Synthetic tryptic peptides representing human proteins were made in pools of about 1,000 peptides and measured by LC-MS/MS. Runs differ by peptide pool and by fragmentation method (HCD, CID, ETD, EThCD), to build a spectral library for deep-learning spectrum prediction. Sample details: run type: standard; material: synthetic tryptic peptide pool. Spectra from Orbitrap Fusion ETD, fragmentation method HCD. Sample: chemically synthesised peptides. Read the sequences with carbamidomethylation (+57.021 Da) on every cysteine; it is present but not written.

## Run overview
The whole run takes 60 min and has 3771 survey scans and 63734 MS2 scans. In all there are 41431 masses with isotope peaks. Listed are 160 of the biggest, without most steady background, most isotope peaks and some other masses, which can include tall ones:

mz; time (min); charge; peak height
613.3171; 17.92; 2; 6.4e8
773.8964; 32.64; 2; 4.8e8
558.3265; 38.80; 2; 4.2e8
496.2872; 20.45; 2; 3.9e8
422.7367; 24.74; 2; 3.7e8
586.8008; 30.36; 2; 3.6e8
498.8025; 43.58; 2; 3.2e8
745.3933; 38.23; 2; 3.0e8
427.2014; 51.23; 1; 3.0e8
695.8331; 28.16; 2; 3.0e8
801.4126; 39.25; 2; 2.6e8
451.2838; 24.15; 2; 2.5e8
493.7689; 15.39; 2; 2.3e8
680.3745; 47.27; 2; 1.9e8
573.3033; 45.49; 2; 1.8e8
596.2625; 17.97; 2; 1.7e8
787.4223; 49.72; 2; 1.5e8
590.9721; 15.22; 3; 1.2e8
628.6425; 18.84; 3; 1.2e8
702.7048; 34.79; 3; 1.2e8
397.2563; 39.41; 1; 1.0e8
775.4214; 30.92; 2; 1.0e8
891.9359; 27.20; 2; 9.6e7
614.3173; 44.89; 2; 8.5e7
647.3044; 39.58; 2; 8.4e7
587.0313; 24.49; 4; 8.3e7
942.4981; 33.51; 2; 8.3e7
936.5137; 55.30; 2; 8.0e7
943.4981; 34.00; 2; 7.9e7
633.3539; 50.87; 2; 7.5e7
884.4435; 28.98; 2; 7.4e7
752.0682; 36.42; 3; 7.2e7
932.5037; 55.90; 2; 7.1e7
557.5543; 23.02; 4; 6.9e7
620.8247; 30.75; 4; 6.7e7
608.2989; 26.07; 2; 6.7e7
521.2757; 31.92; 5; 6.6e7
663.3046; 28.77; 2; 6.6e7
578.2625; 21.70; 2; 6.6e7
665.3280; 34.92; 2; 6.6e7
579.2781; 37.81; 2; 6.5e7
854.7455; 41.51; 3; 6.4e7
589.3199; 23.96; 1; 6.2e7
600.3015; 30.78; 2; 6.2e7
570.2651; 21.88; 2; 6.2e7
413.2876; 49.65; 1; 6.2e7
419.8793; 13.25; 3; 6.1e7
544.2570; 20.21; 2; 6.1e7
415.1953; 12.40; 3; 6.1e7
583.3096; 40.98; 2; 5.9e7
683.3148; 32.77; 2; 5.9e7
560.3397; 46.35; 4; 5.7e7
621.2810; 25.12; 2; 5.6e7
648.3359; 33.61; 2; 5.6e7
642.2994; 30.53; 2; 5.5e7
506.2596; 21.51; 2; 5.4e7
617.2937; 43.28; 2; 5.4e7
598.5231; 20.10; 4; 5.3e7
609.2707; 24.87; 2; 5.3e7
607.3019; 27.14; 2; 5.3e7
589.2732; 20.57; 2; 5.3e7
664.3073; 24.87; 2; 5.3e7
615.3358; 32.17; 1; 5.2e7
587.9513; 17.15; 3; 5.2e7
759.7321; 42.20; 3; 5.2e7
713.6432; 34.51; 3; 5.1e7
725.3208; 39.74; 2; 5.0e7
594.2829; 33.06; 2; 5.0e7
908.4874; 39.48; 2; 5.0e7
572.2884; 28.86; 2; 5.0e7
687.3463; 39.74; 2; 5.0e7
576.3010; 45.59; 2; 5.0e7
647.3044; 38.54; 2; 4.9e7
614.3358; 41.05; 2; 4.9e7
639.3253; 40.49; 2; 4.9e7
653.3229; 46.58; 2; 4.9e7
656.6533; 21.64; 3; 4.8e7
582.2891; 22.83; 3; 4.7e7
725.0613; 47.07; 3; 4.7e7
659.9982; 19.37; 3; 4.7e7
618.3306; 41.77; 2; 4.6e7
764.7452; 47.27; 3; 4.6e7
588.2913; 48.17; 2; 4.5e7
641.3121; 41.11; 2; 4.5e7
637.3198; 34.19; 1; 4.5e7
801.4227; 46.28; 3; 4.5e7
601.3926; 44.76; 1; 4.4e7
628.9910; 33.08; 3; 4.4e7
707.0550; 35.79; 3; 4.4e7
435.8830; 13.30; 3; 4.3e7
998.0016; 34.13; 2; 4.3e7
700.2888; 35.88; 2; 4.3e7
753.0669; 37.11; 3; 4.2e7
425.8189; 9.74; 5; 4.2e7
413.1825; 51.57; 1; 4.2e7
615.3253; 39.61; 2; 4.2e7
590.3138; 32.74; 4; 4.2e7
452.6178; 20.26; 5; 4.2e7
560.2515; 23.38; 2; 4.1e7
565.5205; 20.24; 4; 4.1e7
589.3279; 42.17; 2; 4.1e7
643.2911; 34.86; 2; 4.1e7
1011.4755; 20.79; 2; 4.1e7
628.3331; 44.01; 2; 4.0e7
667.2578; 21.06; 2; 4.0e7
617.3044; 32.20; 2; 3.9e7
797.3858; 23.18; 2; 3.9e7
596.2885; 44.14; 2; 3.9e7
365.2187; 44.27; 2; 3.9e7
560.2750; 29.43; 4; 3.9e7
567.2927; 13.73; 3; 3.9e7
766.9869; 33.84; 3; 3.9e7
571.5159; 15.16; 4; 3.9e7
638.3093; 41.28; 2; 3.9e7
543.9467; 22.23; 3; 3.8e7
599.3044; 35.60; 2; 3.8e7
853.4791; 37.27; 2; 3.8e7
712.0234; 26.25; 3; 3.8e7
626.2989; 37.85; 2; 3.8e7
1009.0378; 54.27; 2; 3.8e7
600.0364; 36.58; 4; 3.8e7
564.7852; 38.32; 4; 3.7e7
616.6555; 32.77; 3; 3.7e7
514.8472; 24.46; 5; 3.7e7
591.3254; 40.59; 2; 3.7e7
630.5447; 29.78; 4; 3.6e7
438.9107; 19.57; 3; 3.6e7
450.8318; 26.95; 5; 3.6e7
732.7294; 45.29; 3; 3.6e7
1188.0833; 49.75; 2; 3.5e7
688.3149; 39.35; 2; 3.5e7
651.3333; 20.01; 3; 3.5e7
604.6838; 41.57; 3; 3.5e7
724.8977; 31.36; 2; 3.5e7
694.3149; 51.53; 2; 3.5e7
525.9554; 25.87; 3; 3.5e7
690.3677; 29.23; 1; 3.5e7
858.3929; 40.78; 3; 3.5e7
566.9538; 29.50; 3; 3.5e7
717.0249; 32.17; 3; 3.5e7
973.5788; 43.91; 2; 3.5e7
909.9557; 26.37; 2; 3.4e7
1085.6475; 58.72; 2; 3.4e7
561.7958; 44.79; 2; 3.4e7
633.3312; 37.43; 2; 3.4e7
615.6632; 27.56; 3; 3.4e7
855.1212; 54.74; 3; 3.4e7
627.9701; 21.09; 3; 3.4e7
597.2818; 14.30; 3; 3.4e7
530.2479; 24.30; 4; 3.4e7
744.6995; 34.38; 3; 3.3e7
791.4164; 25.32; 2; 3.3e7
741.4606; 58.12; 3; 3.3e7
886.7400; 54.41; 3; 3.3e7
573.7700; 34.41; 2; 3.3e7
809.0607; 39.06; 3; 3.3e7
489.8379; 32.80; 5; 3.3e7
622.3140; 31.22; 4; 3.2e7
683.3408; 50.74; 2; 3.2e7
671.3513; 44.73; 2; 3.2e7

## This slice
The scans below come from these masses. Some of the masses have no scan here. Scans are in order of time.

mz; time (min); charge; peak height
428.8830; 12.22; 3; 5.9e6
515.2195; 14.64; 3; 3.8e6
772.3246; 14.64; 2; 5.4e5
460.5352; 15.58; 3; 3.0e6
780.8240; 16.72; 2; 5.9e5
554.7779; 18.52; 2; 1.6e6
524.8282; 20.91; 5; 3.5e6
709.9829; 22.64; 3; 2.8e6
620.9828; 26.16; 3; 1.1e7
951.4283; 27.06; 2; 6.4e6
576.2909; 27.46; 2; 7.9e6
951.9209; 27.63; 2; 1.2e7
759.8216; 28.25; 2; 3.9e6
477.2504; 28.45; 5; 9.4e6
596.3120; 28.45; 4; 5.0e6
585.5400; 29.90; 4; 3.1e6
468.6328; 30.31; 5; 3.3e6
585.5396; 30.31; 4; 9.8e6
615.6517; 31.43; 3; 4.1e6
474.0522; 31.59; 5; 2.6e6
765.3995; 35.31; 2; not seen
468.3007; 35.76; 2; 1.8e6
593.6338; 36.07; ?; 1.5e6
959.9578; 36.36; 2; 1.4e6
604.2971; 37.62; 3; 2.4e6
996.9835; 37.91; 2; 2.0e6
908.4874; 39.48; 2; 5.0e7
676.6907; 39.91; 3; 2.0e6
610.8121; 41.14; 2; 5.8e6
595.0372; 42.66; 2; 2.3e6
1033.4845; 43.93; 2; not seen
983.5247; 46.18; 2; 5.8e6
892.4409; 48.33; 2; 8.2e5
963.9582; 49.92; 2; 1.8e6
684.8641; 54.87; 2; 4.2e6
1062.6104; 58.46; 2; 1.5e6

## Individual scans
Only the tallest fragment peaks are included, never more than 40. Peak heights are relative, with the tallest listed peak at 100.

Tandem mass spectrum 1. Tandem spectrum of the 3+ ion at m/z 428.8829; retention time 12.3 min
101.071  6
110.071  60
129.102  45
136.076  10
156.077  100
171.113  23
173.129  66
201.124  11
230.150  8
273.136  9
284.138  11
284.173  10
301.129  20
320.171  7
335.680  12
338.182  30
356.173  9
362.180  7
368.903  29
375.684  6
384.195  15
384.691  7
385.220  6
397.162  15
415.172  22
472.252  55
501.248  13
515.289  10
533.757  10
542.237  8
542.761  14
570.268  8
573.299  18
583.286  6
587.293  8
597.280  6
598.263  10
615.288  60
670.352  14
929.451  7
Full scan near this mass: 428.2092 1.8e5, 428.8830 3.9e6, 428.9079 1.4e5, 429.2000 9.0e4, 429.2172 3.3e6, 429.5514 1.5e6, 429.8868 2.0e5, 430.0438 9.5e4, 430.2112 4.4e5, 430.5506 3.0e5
Assignments: 156.077 y1 | 284.173 y2 | 385.220 y3 | 472.252 y4 | 573.299 y5 | 670.352 y6 | 335.680 y6²⁺ | 542.761 y9²⁺ | 362.180 y9³⁺ | 201.124 b2 | 338.182 b3 | 501.248 b4 | 615.288 b5 | 929.451 y8-H2O | 533.757 y9-H2O²⁺ | 583.286 y10-H2O²⁺ | 320.171 b3-H2O | 597.280 b5-H2O | 598.263 b5-NH3 | 173.129 a2 | 587.293 a5 | 230.150 int TK | 273.136 int HY-CO | 301.129 int HY | 415.172 int HYN | 515.289 int PTSTK | 110.071 Imm-H | 136.076 Imm-Y
Peptide matches:
- TVHYNPTSTKH | confident

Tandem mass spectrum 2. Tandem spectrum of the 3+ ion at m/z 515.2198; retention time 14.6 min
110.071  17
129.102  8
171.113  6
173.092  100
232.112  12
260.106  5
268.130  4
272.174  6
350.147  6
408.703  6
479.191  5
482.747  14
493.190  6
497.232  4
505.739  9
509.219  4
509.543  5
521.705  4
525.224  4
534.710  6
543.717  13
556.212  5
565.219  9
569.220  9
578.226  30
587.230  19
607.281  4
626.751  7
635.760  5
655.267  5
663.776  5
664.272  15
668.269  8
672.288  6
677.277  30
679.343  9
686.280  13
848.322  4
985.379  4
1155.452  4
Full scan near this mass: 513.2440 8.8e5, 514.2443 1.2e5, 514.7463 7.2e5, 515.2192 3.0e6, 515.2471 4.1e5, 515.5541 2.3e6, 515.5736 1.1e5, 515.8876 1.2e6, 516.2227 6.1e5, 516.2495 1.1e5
Assignments: 173.092 y2 | 260.106 b2 | 525.224 b4 | 848.322 b6 | 985.379 b7 | 493.190 b7²⁺ | 543.717 b8²⁺ | 587.230 b9²⁺ | 635.760 b10²⁺ | 686.280 b11²⁺ | 534.710 b8-H2O²⁺ | 1155.452 b9-H2O | 578.226 b9-H2O²⁺ | 626.751 b10-H2O²⁺ | 677.277 b11-H2O²⁺ | 232.112 a2 | 497.232 a4 | 509.219 p-H2O³⁺ | 509.543 p-NH3³⁺ | 110.071 Imm-H
Peptide matches:
- CVQHYCHTSPTPG | confident

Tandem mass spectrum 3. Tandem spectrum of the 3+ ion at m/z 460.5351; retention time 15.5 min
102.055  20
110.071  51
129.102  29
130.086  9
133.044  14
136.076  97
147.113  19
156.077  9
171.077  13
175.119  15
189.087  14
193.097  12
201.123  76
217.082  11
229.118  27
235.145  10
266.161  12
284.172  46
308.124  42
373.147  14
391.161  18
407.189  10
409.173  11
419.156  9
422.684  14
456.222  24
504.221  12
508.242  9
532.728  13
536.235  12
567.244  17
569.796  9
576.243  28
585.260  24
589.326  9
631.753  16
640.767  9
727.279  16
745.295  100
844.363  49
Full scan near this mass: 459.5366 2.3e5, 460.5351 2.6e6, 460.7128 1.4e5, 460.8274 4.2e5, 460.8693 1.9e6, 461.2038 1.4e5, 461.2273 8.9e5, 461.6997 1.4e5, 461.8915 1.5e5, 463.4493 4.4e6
Assignments: 147.113 y1 | 284.172 y2 | 456.222 y4 | 585.260 y5 | 745.295 y6 | 373.147 y6²⁺ | 844.363 y7 | 422.684 y7²⁺ | 504.221 y8²⁺ | 532.728 y9²⁺ | 576.243 y10²⁺ | 640.767 y11²⁺ | 229.118 b2 | 536.235 b5 | 129.102 y1-H2O | 130.086 y1-NH3 | 266.161 y2-H2O | 727.279 y6-H2O | 631.753 y11-H2O²⁺ | 201.123 a2 | 508.242 a5 | 189.087 int ES-CO | 217.082 int ES | 308.124 int SGY | 407.189 int SGYV | 102.055 Imm-E | 110.071 Imm-H | 133.044 Imm-C(cam) | 136.076 Imm-Y
Peptide matches:
- VESGYVCEGDHK | confident

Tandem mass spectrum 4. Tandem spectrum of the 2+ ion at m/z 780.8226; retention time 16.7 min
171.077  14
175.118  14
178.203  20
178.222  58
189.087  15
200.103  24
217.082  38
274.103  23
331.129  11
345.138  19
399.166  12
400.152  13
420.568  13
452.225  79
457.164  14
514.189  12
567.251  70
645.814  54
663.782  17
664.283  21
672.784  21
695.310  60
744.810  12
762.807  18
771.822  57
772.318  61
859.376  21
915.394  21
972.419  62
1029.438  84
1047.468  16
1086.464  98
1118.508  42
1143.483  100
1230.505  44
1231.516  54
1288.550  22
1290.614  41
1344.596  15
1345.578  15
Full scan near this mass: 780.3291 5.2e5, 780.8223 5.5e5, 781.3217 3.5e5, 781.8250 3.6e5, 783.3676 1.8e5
Assignments: 175.118 y1 | 452.225 y4 | 567.251 y5 | 695.310 y6 | 915.394 y8 | 972.419 y9 | 1029.438 y10 | 1086.464 y11 | 1143.483 y12 | 1230.505 y13 | 672.784 y15²⁺ | 217.082 b2 | 274.103 b3 | 331.129 b4 | 663.782 y15-H2O²⁺ | 400.152 b5-H2O | 457.164 b6-H2O | 514.189 b7-H2O | 189.087 a2 | 771.822 p-H2O²⁺ | 772.318 p-NH3²⁺ | 664.283 y15-H2O²⁺ isotope | 1231.516 y13 isotope
Peptide matches:
- TDGGSGGGGGYQDGGYR | confident

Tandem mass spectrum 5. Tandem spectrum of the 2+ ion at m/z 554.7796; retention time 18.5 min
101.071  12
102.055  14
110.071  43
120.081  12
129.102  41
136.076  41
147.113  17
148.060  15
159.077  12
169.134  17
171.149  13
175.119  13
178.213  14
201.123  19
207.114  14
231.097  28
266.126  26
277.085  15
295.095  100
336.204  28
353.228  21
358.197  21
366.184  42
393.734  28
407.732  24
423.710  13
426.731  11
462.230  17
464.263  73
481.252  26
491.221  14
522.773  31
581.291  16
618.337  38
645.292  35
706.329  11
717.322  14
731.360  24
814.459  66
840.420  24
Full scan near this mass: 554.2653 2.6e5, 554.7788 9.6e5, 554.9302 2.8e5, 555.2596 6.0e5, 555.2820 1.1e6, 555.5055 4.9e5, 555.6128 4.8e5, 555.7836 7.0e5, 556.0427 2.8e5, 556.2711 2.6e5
Assignments: 148.060 y1 | 295.095 y2 | 491.221 y4 | 645.292 y6 | 336.204 b3 | 464.263 b4 | 618.337 b6 | 358.197 b7²⁺ | 814.459 b8 | 407.732 b8²⁺ | 481.252 b9²⁺ | 231.097 y2-CH4SO | 277.085 y2-H2O | 581.291 y6-CH4SO | 171.149 a2 | 522.773 p-CH4SO²⁺ | 266.126 int HQ | 101.071 Imm-Q | 102.055 Imm-E | 110.071 Imm-H
Peptide matches:
- VVHQPGPVM(ox)E | confident

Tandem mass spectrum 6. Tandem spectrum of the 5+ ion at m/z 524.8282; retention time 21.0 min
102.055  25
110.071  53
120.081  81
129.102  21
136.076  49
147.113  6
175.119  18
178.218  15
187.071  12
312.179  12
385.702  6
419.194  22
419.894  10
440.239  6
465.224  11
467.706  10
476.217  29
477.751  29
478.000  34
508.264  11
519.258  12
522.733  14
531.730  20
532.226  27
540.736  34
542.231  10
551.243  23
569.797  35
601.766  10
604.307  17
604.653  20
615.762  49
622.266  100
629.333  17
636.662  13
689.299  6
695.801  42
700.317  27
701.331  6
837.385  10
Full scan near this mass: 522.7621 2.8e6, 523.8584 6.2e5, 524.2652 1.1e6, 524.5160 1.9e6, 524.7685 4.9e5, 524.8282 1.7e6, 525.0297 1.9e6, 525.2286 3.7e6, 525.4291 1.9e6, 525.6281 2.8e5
Assignments: 175.119 y1 | 312.179 y2 | 700.317 y5 | 837.385 y6 | 419.194 y6²⁺ | 476.217 y7²⁺ | 540.736 y8²⁺ | 622.266 y9²⁺ | 695.801 y10²⁺ | 465.224 b8²⁺ | 522.733 b9²⁺ | 551.243 b10²⁺ | 615.762 b11²⁺ | 689.299 b12²⁺ | 467.706 y7-NH3²⁺ | 531.730 y8-H2O²⁺ | 532.226 y8-NH3²⁺ | 508.264 b4-H2O | 542.231 b10-H2O²⁺ | 187.071 int GE | 102.055 Imm-E | 110.071 Imm-H | 120.081 Imm-F | 136.076 Imm-Y | 701.331 y5 isotope
Peptide matches:
- HYKPVCGSDGEFYENHCEVHR | confident

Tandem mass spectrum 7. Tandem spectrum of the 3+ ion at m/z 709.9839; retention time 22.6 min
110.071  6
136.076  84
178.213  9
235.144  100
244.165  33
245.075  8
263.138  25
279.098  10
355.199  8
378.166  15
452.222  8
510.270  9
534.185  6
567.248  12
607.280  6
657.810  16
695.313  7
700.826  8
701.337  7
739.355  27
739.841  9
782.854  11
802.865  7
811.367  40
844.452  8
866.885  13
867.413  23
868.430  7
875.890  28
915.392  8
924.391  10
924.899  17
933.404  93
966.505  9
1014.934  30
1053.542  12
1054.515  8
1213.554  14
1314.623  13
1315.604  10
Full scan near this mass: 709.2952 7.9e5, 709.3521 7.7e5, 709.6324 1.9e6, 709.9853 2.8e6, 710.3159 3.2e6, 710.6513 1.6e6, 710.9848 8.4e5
Assignments: 244.165 y2 | 510.270 y4 | 739.355 y6 | 867.413 y7 | 966.505 y8 | 1053.542 y9 | 1213.554 y10 | 607.280 y10²⁺ | 1314.623 y11 | 657.810 y11²⁺ | 782.854 y13²⁺ | 811.367 y14²⁺ | 875.890 y15²⁺ | 933.404 y16²⁺ | 1014.934 y17²⁺ | 263.138 b2 | 378.166 b3 | 915.392 b8 | 355.199 y3-H2O | 802.865 y14-NH3²⁺ | 866.885 y15-H2O²⁺ | 924.391 y16-H2O²⁺ | 924.899 y16-NH3²⁺ | 235.144 a2 | 245.075 int DE | 279.098 int YD | 110.071 Imm-H | 136.076 Imm-Y | 868.430 y7 isotope
Peptide matches:
- VYDEGSYTCSVQTQHEPK | confident

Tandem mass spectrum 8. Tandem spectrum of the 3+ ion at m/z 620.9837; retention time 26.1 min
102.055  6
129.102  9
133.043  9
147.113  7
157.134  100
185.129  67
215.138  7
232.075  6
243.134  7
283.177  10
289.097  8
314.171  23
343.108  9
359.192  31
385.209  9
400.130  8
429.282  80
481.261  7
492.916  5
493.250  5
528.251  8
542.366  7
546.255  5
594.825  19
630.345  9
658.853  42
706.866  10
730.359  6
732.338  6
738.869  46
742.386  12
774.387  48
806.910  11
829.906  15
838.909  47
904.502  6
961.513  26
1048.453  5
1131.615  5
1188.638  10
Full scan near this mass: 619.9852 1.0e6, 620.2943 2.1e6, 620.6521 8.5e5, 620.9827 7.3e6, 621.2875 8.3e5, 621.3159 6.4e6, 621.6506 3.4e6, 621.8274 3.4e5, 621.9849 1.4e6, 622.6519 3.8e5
Assignments: 147.113 y1 | 429.282 y4 | 542.366 y5 | 961.513 y9 | 481.261 y9²⁺ | 1131.615 y11 | 1188.638 y12 | 594.825 y12²⁺ | 630.345 y13²⁺ | 658.853 y14²⁺ | 738.869 y15²⁺ | 774.387 y16²⁺ | 838.909 y17²⁺ | 185.129 b2 | 314.171 b3 | 385.209 b4 | 129.102 y1-H2O | 706.866 y15-CH4SO²⁺ | 730.359 y15-NH3²⁺ | 742.386 y16-CH4SO²⁺ | 806.910 y17-CH4SO²⁺ | 829.906 y17-H2O²⁺ | 157.134 a2 | 215.138 int LE-CO | 232.075 int AC | 243.134 int LE | 283.177 int PGK | 289.097 int ACG | 102.055 Imm-E | 133.043 Imm-C(cam)
Peptide matches:
- ALEACGAGGLGSQM(ox)IPGKK | confident

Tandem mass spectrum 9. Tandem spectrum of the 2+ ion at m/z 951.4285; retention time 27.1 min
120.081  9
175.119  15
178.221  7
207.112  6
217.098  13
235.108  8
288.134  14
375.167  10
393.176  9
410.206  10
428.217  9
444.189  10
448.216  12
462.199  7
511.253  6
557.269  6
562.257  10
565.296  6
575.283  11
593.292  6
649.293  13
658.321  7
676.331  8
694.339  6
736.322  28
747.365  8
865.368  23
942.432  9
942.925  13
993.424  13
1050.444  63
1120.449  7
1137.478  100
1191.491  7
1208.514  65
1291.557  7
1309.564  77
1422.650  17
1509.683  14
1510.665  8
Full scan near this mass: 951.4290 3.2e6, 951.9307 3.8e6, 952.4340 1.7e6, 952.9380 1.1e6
Assignments: 175.119 y1 | 448.216 y4 | 562.257 y5 | 649.293 y6 | 736.322 y7 | 865.368 y8 | 993.424 y9 | 1050.444 y10 | 1137.478 y11 | 1208.514 y12 | 1309.564 y13 | 1422.650 y14 | 1509.683 y15 | 235.108 b2 | 393.176 b4 | 593.292 b6 | 694.339 b7 | 1120.449 y11-NH3 | 1191.491 y12-NH3 | 1291.557 y13-H2O | 217.098 b2-H2O | 288.134 b3-H2O | 375.167 b4-H2O | 462.199 b5-H2O | 575.283 b6-H2O | 676.331 b7-H2O | 747.365 b8-H2O | 207.112 a2 | 565.296 a6 | 942.432 p-H2O²⁺ | 942.925 p-NH3²⁺ | 120.081 Imm-F | 1510.665 y15 isotope
Peptide matches:
- FSASSLTASGQESSNGTDR | confident

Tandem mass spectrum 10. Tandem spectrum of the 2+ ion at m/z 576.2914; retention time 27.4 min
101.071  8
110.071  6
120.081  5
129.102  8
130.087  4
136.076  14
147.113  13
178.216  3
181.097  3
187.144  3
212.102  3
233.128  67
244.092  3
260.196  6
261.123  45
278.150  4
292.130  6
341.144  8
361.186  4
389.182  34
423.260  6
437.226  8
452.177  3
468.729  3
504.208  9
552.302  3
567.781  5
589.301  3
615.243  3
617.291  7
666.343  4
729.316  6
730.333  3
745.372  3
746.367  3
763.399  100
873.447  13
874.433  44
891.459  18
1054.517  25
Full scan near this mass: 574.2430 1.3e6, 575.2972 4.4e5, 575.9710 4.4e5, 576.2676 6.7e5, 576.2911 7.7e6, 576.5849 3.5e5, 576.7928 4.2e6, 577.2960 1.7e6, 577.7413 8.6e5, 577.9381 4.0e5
Assignments: 147.113 y1 | 260.196 y2 | 423.260 y3 | 552.302 y4 | 666.343 y5 | 763.399 y6 | 891.459 y7 | 1054.517 y8 | 261.123 b2 | 389.182 b3 | 729.316 b6 | 129.102 y1-H2O | 130.087 y1-NH3 | 746.367 y6-NH3 | 873.447 y7-H2O | 874.433 y7-NH3 | 437.226 y7-H2O²⁺ | 233.128 a2 | 361.186 a3 | 567.781 p-NH3²⁺ | 212.102 int PN | 244.092 int NE | 292.130 int YQ | 341.144 int PNE | 504.208 int PNEY | 617.291 int PNEYL | 101.071 Imm-Q | 136.076 Imm-Y
Peptide matches:
- PYQPNEYLK | confident

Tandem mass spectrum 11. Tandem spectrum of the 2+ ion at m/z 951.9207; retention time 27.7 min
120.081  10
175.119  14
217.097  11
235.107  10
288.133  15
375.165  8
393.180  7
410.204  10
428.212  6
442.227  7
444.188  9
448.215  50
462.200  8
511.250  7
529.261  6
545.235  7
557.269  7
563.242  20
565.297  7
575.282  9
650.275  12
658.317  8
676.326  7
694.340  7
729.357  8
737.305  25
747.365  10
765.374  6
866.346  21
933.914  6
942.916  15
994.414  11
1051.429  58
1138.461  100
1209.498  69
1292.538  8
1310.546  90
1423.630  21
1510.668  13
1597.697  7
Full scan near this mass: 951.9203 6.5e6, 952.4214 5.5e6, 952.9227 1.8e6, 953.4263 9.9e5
Relative to scan 9, the neutral mass is about 0.98 Da heavier. The peaks in common include that scan's b2, b4, b7, y1 and y4. Shifted by that mass: that scan's y5 to 563.242, y6 to 650.275, y7 to 737.305, y8 to 866.346, y9 to 994.414.
Assignments: 175.119 y1 | 448.215 y4 | 563.242 y5 | 650.275 y6 | 737.305 y7 | 866.346 y8 | 994.414 y9 | 1051.429 y10 | 1138.461 y11 | 1209.498 y12 | 1310.546 y13 | 1423.630 y14 | 1510.668 y15 | 1597.697 y16 | 235.107 b2 | 393.180 b4 | 694.340 b7 | 765.374 b8 | 545.235 y5-H2O | 1292.538 y13-H2O | 217.097 b2-H2O | 288.133 b3-H2O | 375.165 b4-H2O | 462.200 b5-H2O | 575.282 b6-H2O | 676.326 b7-H2O | 747.365 b8-H2O | 942.916 p-H2O²⁺ | 120.081 Imm-F
Peptide matches:
- FSASSLTASGQESSN(deam)GTDR | confident

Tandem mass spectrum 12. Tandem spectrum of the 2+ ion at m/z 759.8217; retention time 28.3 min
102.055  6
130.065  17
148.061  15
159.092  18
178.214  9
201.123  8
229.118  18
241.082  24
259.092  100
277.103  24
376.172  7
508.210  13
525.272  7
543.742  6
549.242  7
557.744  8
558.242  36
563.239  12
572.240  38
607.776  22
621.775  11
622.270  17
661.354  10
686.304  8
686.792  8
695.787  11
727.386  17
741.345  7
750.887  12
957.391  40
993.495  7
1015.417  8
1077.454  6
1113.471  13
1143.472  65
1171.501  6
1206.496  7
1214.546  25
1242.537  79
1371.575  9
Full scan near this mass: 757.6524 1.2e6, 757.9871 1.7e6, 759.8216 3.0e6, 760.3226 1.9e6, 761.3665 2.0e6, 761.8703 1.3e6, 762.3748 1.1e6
Assignments: 148.061 y1 | 277.103 y2 | 376.172 y3 | 1077.454 y8 | 1206.496 y9 | 695.787 y11²⁺ | 957.391 b9 | 1143.472 b10 | 572.240 b10²⁺ | 1242.537 b11 | 621.775 b11²⁺ | 1371.575 b12 | 686.304 b12²⁺ | 259.092 y2-H2O | 686.792 y11-H2O²⁺ | 563.239 b10-H2O²⁺ | 1214.546 a11 | 201.123 int VE-CO | 229.118 int VE | 102.055 Imm-E | 159.092 Imm-W
Peptide matches:
- AGPSEDREDWVEE | confident

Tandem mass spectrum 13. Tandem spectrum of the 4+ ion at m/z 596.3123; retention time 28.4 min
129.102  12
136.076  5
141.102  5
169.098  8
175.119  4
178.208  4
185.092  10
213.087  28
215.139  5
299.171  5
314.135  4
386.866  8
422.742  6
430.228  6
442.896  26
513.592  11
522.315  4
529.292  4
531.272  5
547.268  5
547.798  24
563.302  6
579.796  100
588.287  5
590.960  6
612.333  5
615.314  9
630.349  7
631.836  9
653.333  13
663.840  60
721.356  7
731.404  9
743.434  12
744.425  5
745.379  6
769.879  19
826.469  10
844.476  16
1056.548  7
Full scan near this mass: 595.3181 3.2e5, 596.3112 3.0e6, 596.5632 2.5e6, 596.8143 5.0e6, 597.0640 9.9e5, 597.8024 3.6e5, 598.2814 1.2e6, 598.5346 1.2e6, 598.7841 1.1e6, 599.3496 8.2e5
Assignments: 175.119 y1 | 522.315 y4 | 531.272 y9²⁺ | 579.796 y10²⁺ | 386.866 y10³⁺ | 615.314 y11²⁺ | 663.840 y12²⁺ | 442.896 y12³⁺ | 721.356 y13²⁺ | 769.879 y14²⁺ | 513.592 y14³⁺ | 547.268 y15³⁺ | 529.292 b5 | 630.349 b6 | 743.434 b7 | 844.476 b8 | 422.742 b8²⁺ | 1056.548 b10 | 653.333 b19³⁺ | 547.798 y10-CH4SO²⁺ | 631.836 y12-CH4SO²⁺ | 612.333 b6-H2O | 826.469 b8-H2O | 141.102 int PA-CO | 169.098 int PA | 185.092 int SP | 213.087 int PD | 215.139 int LT | 314.135 int TPD | 744.425 b7 isotope
Peptide matches:
- AKSELTLTPDPAPPM(ox)AHSPLHR | confident

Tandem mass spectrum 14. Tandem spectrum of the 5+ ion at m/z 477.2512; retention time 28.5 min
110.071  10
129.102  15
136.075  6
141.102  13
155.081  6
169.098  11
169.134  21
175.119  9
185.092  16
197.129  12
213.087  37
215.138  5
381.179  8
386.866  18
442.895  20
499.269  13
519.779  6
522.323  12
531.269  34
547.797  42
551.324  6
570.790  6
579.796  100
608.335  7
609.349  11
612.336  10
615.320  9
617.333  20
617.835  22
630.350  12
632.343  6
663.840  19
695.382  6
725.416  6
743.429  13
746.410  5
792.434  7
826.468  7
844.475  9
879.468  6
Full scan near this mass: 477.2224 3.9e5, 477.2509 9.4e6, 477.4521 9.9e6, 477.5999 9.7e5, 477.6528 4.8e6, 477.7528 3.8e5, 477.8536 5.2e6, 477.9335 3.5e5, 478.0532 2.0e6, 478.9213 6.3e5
Same neutral mass as scan 13, at another charge and at about the same time. Recurring here: scan 13's y1, y4, y9²⁺, y10²⁺, y10³⁺, y11²⁺, y12²⁺ and y12³⁺.
Assignments: 175.119 y1 | 522.323 y4 | 609.349 y5 | 746.410 y6 | 531.269 y9²⁺ | 579.796 y10²⁺ | 386.866 y10³⁺ | 615.320 y11²⁺ | 663.840 y12²⁺ | 442.895 y12³⁺ | 630.350 b6 | 743.429 b7 | 844.475 b8 | 499.269 y9-CH4SO²⁺ | 547.797 y10-CH4SO²⁺ | 570.790 y10-H2O²⁺ | 612.336 b6-H2O | 725.416 b7-H2O | 826.468 b8-H2O | 519.779 b10-H2O²⁺ | 141.102 int PA-CO | 169.098 int PA | 185.092 int SP | 197.129 int LT-H2O | 213.087 int PD | 215.138 int LT | 381.179 int PDPA | 110.071 Imm-H
Peptide matches:
- AKSELTLTPDPAPPM(ox)AHSPLHR | confident

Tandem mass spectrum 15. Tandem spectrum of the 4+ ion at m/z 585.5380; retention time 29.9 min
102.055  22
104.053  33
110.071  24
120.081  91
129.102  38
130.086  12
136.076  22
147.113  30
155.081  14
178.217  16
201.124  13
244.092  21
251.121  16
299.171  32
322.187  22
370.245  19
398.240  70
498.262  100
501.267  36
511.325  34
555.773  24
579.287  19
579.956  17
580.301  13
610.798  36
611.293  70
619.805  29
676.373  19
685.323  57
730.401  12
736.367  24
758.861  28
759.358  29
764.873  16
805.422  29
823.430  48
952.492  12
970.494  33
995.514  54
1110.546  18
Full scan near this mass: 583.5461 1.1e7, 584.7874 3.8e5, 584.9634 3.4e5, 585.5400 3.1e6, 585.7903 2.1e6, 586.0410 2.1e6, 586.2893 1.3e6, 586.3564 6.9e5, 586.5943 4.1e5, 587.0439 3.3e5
Assignments: 147.113 y1 | 995.514 y8 | 498.262 y8²⁺ | 1110.546 y9 | 555.773 y9²⁺ | 619.805 y10²⁺ | 685.323 y11²⁺ | 758.861 y12²⁺ | 322.187 b3 | 823.430 b8 | 970.494 b9 | 129.102 y1-H2O | 130.086 y1-NH3 | 610.798 y10-H2O²⁺ | 611.293 y10-NH3²⁺ | 676.373 b7-H2O | 805.422 b8-H2O | 952.492 b9-H2O | 244.092 int QD | 102.055 Imm-E | 104.053 Imm-M | 110.071 Imm-H | 120.081 Imm-F | 759.358 y12²⁺ isotope
Peptide matches:
- LAHLTGTEFMQDPDEEHLKK | probable

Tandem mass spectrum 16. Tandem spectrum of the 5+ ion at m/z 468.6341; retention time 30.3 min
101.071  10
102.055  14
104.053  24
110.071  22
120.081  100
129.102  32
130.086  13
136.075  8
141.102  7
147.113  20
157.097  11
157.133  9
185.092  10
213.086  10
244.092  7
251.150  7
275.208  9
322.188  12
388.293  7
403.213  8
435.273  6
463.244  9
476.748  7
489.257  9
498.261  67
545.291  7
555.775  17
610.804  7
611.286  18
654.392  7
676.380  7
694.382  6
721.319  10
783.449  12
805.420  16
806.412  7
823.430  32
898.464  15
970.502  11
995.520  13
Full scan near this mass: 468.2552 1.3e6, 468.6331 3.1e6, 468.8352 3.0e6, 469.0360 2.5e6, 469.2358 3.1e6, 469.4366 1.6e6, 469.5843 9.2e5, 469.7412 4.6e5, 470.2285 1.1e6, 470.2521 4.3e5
Same neutral mass as scan 15, at another charge and at about the same time. Shared peaks include that scan's b3, b8, b9, y1, y8, y8²⁺ and y9²⁺.
Assignments: 147.113 y1 | 275.208 y2 | 388.293 y3 | 654.392 y5 | 898.464 y7 | 995.520 y8 | 498.261 y8²⁺ | 555.775 y9²⁺ | 322.188 b3 | 435.273 b4 | 694.382 b7 | 823.430 b8 | 970.502 b9 | 129.102 y1-H2O | 130.086 y1-NH3 | 489.257 y8-H2O²⁺ | 610.804 y10-H2O²⁺ | 611.286 y10-NH3²⁺ | 676.380 b7-H2O | 805.420 b8-H2O | 403.213 b8-H2O²⁺ | 476.748 b9-H2O²⁺ | 157.133 a2 | 185.092 int DP-CO | 213.086 int DP | 244.092 int QD | 251.150 int HL | 721.319 int PDEEHL | 101.071 Imm-Q | 102.055 Imm-E | 104.053 Imm-M | 110.071 Imm-H | 120.081 Imm-F | 806.412 b8-H2O isotope
Peptide matches:
- LAHLTGTEFMQDPDEEHLKK | confident

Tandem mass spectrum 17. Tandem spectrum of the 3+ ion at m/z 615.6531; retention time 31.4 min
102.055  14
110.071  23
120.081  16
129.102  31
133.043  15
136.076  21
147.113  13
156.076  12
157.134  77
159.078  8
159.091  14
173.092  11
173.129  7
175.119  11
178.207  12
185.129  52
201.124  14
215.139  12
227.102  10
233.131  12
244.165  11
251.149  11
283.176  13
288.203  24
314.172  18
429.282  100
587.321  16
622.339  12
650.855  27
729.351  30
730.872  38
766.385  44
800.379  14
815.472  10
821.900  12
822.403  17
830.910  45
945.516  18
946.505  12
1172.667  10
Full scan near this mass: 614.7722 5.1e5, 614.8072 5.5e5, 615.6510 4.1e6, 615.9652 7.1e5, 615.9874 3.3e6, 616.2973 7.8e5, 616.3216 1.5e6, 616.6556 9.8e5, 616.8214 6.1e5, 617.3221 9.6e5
Against scan 8, this peptide measures about 15.99 Da lighter. Shared peaks include scan 8's b2, b3, y1 and y4. Shifted by that mass, divided by the ion's charge: that scan's y9 to 945.516, y13²⁺ to 622.339, y14²⁺ to 650.855, y15²⁺ to 730.872, y16²⁺ to 766.385.
Assignments: 147.113 y1 | 429.282 y4 | 945.516 y9 | 622.339 y13²⁺ | 650.855 y14²⁺ | 730.872 y15²⁺ | 766.385 y16²⁺ | 830.910 y17²⁺ | 185.129 b2 | 314.172 b3 | 129.102 y1-H2O | 821.900 y17-H2O²⁺ | 822.403 y17-NH3²⁺ | 157.134 a2 | 283.176 int PGK | 102.055 Imm-E | 133.043 Imm-C(cam) | 946.505 y9 isotope
Peptide matches:
- ALEACGAGGLGSQMIPGKK | confident

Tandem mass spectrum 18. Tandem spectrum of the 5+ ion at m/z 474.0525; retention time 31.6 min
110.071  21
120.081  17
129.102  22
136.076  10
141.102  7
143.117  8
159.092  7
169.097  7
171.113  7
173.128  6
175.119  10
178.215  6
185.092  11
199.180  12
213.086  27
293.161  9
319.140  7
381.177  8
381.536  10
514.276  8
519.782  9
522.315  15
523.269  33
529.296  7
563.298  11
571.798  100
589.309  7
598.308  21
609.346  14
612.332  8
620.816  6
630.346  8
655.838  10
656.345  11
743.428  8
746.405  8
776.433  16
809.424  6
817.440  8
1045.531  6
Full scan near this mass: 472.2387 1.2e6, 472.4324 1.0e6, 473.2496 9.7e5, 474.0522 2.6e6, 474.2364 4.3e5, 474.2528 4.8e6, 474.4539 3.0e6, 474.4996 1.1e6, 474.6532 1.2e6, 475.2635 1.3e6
Against scan 14, this peptide measures about 15.99 Da lighter. Recurring here: scan 14's b6, b7, y1, y4, y5 and y6. Moved by the same mass, divided by the ion's charge: that scan's y9²⁺ to 523.269, y10²⁺ to 571.798, y10³⁺ to 381.536, y12²⁺ to 655.838.
Assignments: 175.119 y1 | 522.315 y4 | 609.346 y5 | 746.405 y6 | 817.440 y7 | 1045.531 y9 | 523.269 y9²⁺ | 571.798 y10²⁺ | 381.536 y10³⁺ | 655.838 y12²⁺ | 529.296 b5 | 630.346 b6 | 743.428 b7 | 598.308 y11-H2O²⁺ | 612.332 b6-H2O | 519.782 b10-H2O²⁺ | 141.102 int PA-CO | 169.097 int PA | 185.092 int SP | 213.086 int PD | 381.177 int PDPA | 110.071 Imm-H | 656.345 y12²⁺ isotope
Peptide matches:
- AKSELTLTPDPAPPMAHSPLHR | confident

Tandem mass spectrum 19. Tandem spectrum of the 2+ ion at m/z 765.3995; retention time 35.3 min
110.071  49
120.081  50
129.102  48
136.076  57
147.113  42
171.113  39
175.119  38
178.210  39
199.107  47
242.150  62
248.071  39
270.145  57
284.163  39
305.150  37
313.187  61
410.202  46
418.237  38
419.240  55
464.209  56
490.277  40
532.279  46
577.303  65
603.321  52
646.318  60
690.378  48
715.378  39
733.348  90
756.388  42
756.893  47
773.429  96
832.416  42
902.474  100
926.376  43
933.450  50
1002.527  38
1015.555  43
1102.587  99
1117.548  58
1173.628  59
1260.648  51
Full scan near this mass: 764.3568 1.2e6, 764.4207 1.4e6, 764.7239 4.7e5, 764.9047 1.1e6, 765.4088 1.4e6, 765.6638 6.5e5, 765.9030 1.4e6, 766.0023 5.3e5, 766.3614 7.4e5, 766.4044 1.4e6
Assignments: 175.119 y1 | 532.279 y5 | 603.321 y6 | 773.429 y8 | 902.474 y9 | 1015.555 y10 | 1102.587 y11 | 1173.628 y12 | 1260.648 y13 | 199.107 b2 | 270.145 b3 | 410.202 b5-H2O | 171.113 a2 | 242.150 a3 | 756.388 p-H2O²⁺ | 756.893 p-NH3²⁺ | 313.187 int LAQ
Peptide matches:
- TPASASLEGLAQTAGR | confident

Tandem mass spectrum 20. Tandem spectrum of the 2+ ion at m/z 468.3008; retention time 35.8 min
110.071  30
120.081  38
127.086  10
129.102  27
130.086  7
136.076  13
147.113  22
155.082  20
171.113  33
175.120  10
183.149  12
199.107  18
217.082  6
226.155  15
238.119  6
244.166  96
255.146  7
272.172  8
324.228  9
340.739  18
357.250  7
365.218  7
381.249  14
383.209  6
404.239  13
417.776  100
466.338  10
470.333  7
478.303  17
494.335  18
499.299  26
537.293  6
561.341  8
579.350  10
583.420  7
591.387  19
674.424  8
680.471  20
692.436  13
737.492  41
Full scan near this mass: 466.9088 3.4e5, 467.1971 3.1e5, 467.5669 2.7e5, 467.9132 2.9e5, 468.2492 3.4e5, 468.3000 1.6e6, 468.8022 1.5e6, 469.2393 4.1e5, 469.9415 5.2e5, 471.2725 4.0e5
Assignments: 147.113 y1 | 244.166 y2 | 357.250 y3 | 470.333 y4 | 583.420 y5 | 680.471 y6 | 340.739 y6²⁺ | 737.492 y7 | 417.776 y8²⁺ | 199.107 b2 | 579.350 b6 | 692.436 b7 | 129.102 y1-H2O | 130.086 y1-NH3 | 226.155 y2-H2O | 238.119 b3-H2O | 561.341 b6-H2O | 674.424 b7-H2O | 171.113 a2 | 127.086 int PG-CO | 155.082 int PG | 324.228 int PIL | 365.218 int PGPI | 381.249 int GPIL | 478.303 int PGPIL | 591.387 int PGPILI
Peptide matches:
- TPGPILIPK | confident

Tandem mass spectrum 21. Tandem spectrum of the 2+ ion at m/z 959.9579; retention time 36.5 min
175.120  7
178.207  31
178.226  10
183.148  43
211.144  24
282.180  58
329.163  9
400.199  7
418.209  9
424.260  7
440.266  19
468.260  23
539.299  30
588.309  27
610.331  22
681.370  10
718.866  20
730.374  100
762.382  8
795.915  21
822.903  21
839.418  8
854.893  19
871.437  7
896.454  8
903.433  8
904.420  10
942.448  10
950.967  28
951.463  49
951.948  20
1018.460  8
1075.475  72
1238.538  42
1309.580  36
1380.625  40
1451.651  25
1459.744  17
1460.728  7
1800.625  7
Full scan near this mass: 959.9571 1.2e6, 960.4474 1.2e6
Assignments: 175.120 y1 | 418.209 y3 | 588.309 y5 | 904.420 y8 | 1018.460 y9 | 1075.475 y10 | 1238.538 y11 | 1309.580 y12 | 1380.625 y13 | 1451.651 y14 | 854.893 y16²⁺ | 211.144 b2 | 282.180 b3 | 468.260 b4 | 539.299 b5 | 610.331 b6 | 681.370 b7 | 400.199 y3-H2O | 183.148 a2 | 440.266 a4 | 950.967 p-H2O²⁺ | 329.163 int AWA | 951.463 p-H2O²⁺ isotope
Peptide matches:
- PIAWAAAYGNNSDGIENR | confident

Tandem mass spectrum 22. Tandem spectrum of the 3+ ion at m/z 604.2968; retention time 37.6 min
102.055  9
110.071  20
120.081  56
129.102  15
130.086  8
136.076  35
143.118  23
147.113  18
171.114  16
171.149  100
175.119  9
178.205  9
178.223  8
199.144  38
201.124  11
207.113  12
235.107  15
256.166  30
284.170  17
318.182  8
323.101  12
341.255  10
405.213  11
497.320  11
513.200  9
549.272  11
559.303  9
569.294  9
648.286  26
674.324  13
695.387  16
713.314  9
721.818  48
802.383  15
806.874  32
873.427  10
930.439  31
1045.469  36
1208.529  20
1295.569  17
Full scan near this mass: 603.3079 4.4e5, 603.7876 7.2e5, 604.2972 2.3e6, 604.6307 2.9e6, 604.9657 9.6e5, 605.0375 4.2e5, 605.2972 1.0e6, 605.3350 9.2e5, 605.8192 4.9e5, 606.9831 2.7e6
Assignments: 147.113 y1 | 284.170 y2 | 559.303 y4 | 674.324 y5 | 802.383 y6 | 873.427 y7 | 930.439 y8 | 1045.469 y9 | 1208.529 y10 | 1295.569 y11 | 648.286 y11²⁺ | 721.818 y12²⁺ | 806.874 y14²⁺ | 199.144 b2 | 256.166 b3 | 129.102 y1-H2O | 130.086 y1-NH3 | 713.314 y12-NH3²⁺ | 171.149 a2 | 143.118 int GI-CO | 171.114 int GI | 207.113 int FS-CO | 235.107 int FS | 318.182 int GIF | 405.213 int GIFS | 513.200 int FSYD | 110.071 Imm-H | 120.081 Imm-F | 136.076 Imm-Y
Peptide matches:
- VVGIFSYDGAQDQFHK | confident

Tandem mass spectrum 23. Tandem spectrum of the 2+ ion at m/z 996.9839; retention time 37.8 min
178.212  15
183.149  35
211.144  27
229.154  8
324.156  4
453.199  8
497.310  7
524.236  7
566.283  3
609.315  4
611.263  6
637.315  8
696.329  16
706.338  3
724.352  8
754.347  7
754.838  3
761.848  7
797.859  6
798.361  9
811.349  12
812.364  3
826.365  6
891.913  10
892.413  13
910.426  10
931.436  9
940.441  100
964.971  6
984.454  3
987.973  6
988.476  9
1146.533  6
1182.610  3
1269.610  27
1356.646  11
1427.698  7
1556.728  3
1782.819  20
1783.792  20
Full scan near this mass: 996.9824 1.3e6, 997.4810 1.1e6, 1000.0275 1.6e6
Assignments: 229.154 y2 | 696.329 y7 | 811.349 y8 | 910.426 y9 | 1269.610 y12 | 1356.646 y13 | 1427.698 y14 | 1556.728 y15 | 1782.819 y17 | 891.913 y17²⁺ | 940.441 y18²⁺ | 211.144 b2 | 566.283 b5 | 637.315 b6 | 724.352 b7 | 984.454 b9 | 1182.610 b11 | 931.436 b18²⁺ | 892.413 y9-H2O | 706.338 b7-H2O | 183.149 a2 | 987.973 p-H2O²⁺ | 988.476 p-NH3²⁺ | 324.156 int PPE | 453.199 int PPEE | 524.236 int PPEEA | 611.263 int PPEEAS | 812.364 y8 isotope
Peptide matches:
- LPPEEASPYVVDHGESGPL | confident

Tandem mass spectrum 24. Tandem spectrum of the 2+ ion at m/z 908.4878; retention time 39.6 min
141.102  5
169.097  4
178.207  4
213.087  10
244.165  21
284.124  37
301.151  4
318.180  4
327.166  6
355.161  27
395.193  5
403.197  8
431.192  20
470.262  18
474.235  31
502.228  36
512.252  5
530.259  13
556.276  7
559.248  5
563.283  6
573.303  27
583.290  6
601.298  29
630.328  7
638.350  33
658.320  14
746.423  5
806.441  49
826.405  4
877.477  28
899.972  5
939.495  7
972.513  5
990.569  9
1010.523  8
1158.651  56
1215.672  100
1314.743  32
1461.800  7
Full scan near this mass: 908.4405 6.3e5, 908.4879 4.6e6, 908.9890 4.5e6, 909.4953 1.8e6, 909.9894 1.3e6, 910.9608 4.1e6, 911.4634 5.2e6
Assignments: 244.165 y2 | 470.262 y4 | 638.350 y6 | 806.441 y8 | 877.477 y9 | 990.569 y10 | 1158.651 y12 | 1215.672 y13 | 1314.743 y14 | 1461.800 y15 | 169.097 b2 | 284.124 b3 | 355.161 b4 | 502.228 b5 | 601.298 b6 | 658.320 b7 | 826.405 b9 | 939.495 b10 | 1010.523 b11 | 583.290 b6-H2O | 141.102 a2 | 327.166 a4 | 474.235 a5 | 573.303 a6 | 630.328 a7 | 899.972 p-NH3²⁺ | 213.087 int PD | 318.180 int AFV | 395.193 int PAPE | 431.192 int PDAF | 530.259 int PDAFV | 563.283 int PAPAPE
Peptide matches:
- APDAFVGPALAPAPAPEPK | confident

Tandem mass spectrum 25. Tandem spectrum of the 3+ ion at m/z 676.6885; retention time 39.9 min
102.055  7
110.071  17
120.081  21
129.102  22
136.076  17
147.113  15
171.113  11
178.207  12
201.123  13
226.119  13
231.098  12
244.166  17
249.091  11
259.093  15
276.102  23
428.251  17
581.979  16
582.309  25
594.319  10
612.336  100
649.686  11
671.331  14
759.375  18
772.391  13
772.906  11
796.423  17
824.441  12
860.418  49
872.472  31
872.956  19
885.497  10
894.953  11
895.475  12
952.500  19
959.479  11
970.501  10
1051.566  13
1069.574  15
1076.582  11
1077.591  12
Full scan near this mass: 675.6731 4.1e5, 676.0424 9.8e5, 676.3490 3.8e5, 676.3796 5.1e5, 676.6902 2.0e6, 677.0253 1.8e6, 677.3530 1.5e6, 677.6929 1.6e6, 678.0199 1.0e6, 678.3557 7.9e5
Assignments: 147.113 y1 | 244.166 y2 | 428.251 y4 | 612.336 y6 | 759.375 y7 | 860.418 y8 | 959.479 y9 | 772.391 y14²⁺ | 885.497 y16²⁺ | 259.093 b2 | 970.501 b8 | 1069.574 b9 | 129.102 y1-H2O | 796.423 y8-CH4SO | 824.441 b7-NH3 | 952.500 b8-H2O | 1051.566 b9-H2O | 102.055 a1 | 231.098 a2 | 201.123 int VT | 249.091 int TM(ox) | 772.906 y14²⁺ isotope
Peptide matches:
- EELIDKLEVVTM(ox)PSPSPK | confident

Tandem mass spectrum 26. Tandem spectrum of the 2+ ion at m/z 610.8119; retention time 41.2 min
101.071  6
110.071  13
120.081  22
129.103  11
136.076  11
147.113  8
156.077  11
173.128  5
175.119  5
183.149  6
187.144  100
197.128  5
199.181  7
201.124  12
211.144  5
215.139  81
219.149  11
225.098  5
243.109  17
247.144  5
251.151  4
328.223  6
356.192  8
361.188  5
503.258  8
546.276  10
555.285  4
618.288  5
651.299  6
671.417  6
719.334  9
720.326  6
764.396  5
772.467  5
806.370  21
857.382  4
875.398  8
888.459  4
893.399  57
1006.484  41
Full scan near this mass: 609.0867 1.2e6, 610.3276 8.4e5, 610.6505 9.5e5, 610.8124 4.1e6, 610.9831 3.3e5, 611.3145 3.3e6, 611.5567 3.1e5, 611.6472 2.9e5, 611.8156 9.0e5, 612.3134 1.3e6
Assignments: 156.077 y1 | 243.109 y2 | 356.192 y3 | 503.258 y4 | 618.288 y5 | 719.334 y6 | 806.370 y7 | 893.399 y8 | 1006.484 y9 | 215.139 b2 | 328.223 b3 | 225.098 y2-H2O | 197.128 b2-H2O | 187.144 a2 | 173.128 int IS-CO | 201.124 int IS | 110.071 Imm-H | 120.081 Imm-F | 720.326 y6 isotope
Peptide matches:
- TLISSTDFLSH | confident

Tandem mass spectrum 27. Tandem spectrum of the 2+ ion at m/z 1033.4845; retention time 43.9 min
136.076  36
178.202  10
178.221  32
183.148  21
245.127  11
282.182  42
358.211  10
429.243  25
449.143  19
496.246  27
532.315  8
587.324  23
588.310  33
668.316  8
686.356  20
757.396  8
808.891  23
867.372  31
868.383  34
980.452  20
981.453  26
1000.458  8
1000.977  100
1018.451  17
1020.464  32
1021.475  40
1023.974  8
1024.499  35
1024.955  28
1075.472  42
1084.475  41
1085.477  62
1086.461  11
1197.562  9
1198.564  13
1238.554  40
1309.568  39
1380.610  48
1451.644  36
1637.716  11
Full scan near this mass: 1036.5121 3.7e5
Against scan 21, the neutral mass is about 147.05 Da heavier. Recurring here: scan 21's y5, y9, y10, y11, y12, y13 and y14.
Assignments: 588.310 y5 | 1018.451 y9 | 1075.472 y10 | 1238.554 y11 | 1309.568 y12 | 1380.610 y13 | 1451.644 y14 | 1637.716 y15 | 1000.458 y9-H2O | 668.316 b6-H2O | 1024.955 p-NH3²⁺ | 282.182 int PIA | 136.076 Imm-Y
Peptide matches:
- M(ox)PIAWAAAYGNNSDGIENR | probable

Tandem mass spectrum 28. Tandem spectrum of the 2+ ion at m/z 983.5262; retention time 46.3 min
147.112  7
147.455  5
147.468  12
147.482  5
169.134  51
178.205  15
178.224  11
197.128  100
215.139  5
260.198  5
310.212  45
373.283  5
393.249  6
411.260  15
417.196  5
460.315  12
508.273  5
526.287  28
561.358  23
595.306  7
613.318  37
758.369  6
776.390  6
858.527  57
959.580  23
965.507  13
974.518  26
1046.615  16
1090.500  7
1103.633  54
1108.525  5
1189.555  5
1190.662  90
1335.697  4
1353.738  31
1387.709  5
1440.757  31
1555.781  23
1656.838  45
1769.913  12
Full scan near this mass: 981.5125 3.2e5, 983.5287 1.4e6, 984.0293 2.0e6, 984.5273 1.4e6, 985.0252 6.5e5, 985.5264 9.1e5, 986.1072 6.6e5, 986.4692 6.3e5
Assignments: 147.112 y1 | 260.198 y2 | 373.283 y3 | 460.315 y4 | 561.358 y5 | 858.527 y8 | 959.580 y9 | 1046.615 y10 | 1103.633 y11 | 1190.662 y12 | 1353.738 y13 | 1440.757 y14 | 1555.781 y15 | 1656.838 y16 | 1769.913 y17 | 197.128 b2 | 310.212 b3 | 411.260 b4 | 526.287 b5 | 613.318 b6 | 776.390 b7 | 1108.525 b11 | 1335.697 y13-H2O | 393.249 b4-H2O | 508.273 b5-H2O | 595.306 b6-H2O | 758.369 b7-H2O | 1090.500 b11-H2O | 169.134 a2 | 974.518 p-H2O²⁺ | 215.139 int IT | 417.196 int ITDS
Peptide matches:
- PVITDSYSGSTPSITSLIK | confident

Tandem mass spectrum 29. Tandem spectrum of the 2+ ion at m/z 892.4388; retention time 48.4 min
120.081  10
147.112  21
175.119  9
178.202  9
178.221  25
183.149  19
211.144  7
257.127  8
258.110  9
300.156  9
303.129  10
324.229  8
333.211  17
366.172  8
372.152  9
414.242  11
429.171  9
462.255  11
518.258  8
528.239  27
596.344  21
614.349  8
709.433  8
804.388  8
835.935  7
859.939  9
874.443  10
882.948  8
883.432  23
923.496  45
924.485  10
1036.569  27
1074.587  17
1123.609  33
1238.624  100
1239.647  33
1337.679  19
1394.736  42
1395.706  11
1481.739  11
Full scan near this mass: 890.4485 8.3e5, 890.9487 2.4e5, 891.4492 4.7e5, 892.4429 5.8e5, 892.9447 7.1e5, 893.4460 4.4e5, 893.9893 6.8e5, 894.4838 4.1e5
Assignments: 147.112 y1 | 333.211 y3 | 462.255 y4 | 923.496 y8 | 1036.569 y9 | 1123.609 y10 | 1238.624 y11 | 1337.679 y12 | 1394.736 y13 | 1481.739 y14 | 303.129 b4 | 372.152 b5-H2O | 429.171 b6-H2O | 528.239 b7-H2O | 883.432 p-H2O²⁺ | 120.081 Imm-F | 924.485 y8 isotope | 1239.647 y11 isotope
Peptide matches:
- GSGTSGVDSLSNFIESVK | confident

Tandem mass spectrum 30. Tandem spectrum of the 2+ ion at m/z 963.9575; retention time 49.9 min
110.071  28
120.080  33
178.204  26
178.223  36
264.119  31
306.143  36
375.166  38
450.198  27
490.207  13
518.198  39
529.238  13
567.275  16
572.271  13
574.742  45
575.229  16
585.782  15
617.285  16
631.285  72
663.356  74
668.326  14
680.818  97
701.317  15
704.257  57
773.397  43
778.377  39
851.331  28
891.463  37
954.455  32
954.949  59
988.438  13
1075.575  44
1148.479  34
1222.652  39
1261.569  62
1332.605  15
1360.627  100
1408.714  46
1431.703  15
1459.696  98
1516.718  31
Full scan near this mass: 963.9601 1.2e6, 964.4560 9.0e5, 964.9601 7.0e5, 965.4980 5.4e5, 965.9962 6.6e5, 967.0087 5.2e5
Assignments: 264.119 y3 | 567.275 y6 | 701.317 b7 | 988.438 b9 | 1148.479 b10 | 574.742 b10²⁺ | 1261.569 b11 | 631.285 b11²⁺ | 1360.627 b12 | 680.818 b12²⁺ | 1459.696 b13 | 1516.718 b14 | 450.198 y5-H2O | 1431.703 a13 | 954.949 p-H2O²⁺ | 306.143 int GFT | 375.166 int TCI | 120.080 Imm-F
Peptide matches:
- SSTGRPDWTCIVVGFTSG | probable

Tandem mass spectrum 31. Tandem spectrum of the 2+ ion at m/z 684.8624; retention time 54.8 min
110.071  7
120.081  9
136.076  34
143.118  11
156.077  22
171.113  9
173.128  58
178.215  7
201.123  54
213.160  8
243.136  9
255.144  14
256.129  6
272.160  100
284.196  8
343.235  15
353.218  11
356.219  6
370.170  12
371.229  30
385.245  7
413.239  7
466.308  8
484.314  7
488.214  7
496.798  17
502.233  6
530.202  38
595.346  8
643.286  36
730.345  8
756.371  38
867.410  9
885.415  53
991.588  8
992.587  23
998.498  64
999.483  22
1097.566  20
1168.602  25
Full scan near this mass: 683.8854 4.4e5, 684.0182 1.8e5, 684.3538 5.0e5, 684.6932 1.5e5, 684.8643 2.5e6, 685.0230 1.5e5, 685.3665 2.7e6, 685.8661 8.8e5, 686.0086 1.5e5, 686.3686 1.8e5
Assignments: 156.077 y1 | 255.144 y2 | 370.170 y3 | 530.202 y4 | 643.286 y5 | 756.371 y6 | 885.415 y7 | 998.498 y8 | 1097.566 y9 | 1168.602 y10 | 201.123 b2 | 272.160 b3 | 371.229 b4 | 484.314 b5 | 867.410 y7-H2O | 353.218 b4-H2O | 595.346 b6-H2O | 173.128 a2 | 343.235 a4 | 143.118 int AV-CO | 171.113 int AV | 213.160 int VL | 243.136 int LE | 284.196 int IAV | 356.219 int LEL | 413.239 int AVLE | 488.214 int ICDV | 502.233 int LICD | 110.071 Imm-H
Peptide matches:
- SIAVLELICDVH | confident

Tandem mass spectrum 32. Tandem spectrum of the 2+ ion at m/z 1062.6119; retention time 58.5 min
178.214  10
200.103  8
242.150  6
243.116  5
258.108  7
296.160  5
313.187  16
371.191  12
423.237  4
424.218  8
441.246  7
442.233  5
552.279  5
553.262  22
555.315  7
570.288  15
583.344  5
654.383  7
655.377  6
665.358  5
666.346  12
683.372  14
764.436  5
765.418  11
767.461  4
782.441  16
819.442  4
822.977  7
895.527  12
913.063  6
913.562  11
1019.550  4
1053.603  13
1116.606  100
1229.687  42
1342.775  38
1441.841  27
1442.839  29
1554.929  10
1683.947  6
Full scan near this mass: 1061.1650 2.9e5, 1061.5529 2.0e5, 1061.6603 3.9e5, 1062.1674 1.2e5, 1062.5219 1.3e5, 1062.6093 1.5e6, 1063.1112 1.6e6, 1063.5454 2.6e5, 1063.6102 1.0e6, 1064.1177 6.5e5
Assignments: 819.442 y7 | 1019.550 y9 | 1116.606 y10 | 1229.687 y11 | 1342.775 y12 | 1441.841 y13 | 1554.929 y14 | 200.103 b2 | 313.187 b3 | 441.246 b4 | 570.288 b5 | 683.372 b6 | 782.441 b7 | 895.527 b8 | 296.160 b3-NH3 | 423.237 b4-H2O | 424.218 b4-NH3 | 552.279 b5-H2O | 553.262 b5-NH3 | 665.358 b6-H2O | 666.346 b6-NH3 | 764.436 b7-H2O | 765.418 b7-NH3 | 655.377 a6 | 1053.603 p-H2O²⁺ | 242.150 int LQ | 258.108 int QE | 371.191 int LQE | 442.233 int ALQE | 1442.839 y13 isotope
Peptide matches:
- QALQEIVILPSLRPELFTG | confident

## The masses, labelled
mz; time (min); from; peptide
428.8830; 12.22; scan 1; TVHYNPTSTKH
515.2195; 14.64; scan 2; CVQHYCHTSPTPG
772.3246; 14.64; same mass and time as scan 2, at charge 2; CVQHYCHTSPTPG
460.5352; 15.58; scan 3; VESGYVCEGDHK
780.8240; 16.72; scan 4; TDGGSGGGGGYQDGGYR
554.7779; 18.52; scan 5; VVHQPGPVM(ox)E
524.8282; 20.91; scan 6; HYKPVCGSDGEFYENHCEVHR
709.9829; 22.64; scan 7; VYDEGSYTCSVQTQHEPK
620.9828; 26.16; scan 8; ALEACGAGGLGSQM(ox)IPGKK
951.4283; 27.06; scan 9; FSASSLTASGQESSNGTDR
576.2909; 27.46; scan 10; PYQPNEYLK
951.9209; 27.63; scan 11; FSASSLTASGQESSN(deam)GTDR
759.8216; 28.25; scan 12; AGPSEDREDWVEE
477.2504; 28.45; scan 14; AKSELTLTPDPAPPM(ox)AHSPLHR
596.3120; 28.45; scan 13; AKSELTLTPDPAPPM(ox)AHSPLHR
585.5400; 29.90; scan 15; LAHLTGTEFMQDPDEEHLKK
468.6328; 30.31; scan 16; LAHLTGTEFMQDPDEEHLKK
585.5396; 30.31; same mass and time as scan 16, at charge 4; LAHLTGTEFMQDPDEEHLKK
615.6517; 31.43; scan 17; ALEACGAGGLGSQMIPGKK
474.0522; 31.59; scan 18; AKSELTLTPDPAPPMAHSPLHR
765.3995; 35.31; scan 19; TPASASLEGLAQTAGR
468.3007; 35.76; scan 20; TPGPILIPK
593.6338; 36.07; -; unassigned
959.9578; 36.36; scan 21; PIAWAAAYGNNSDGIENR
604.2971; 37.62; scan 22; VVGIFSYDGAQDQFHK
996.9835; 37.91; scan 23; LPPEEASPYVVDHGESGPL
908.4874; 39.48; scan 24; APDAFVGPALAPAPAPEPK
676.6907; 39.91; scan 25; EELIDKLEVVTM(ox)PSPSPK
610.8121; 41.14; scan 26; TLISSTDFLSH
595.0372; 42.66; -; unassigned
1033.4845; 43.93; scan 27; M(ox)PIAWAAAYGNNSDGIENR
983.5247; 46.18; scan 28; PVITDSYSGSTPSITSLIK
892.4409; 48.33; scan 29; GSGTSGVDSLSNFIESVK
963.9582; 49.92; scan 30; SSTGRPDWTCIVVGFTSG
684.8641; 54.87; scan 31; SIAVLELICDVH
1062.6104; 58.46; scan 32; QALQEIVILPSLRPELFTG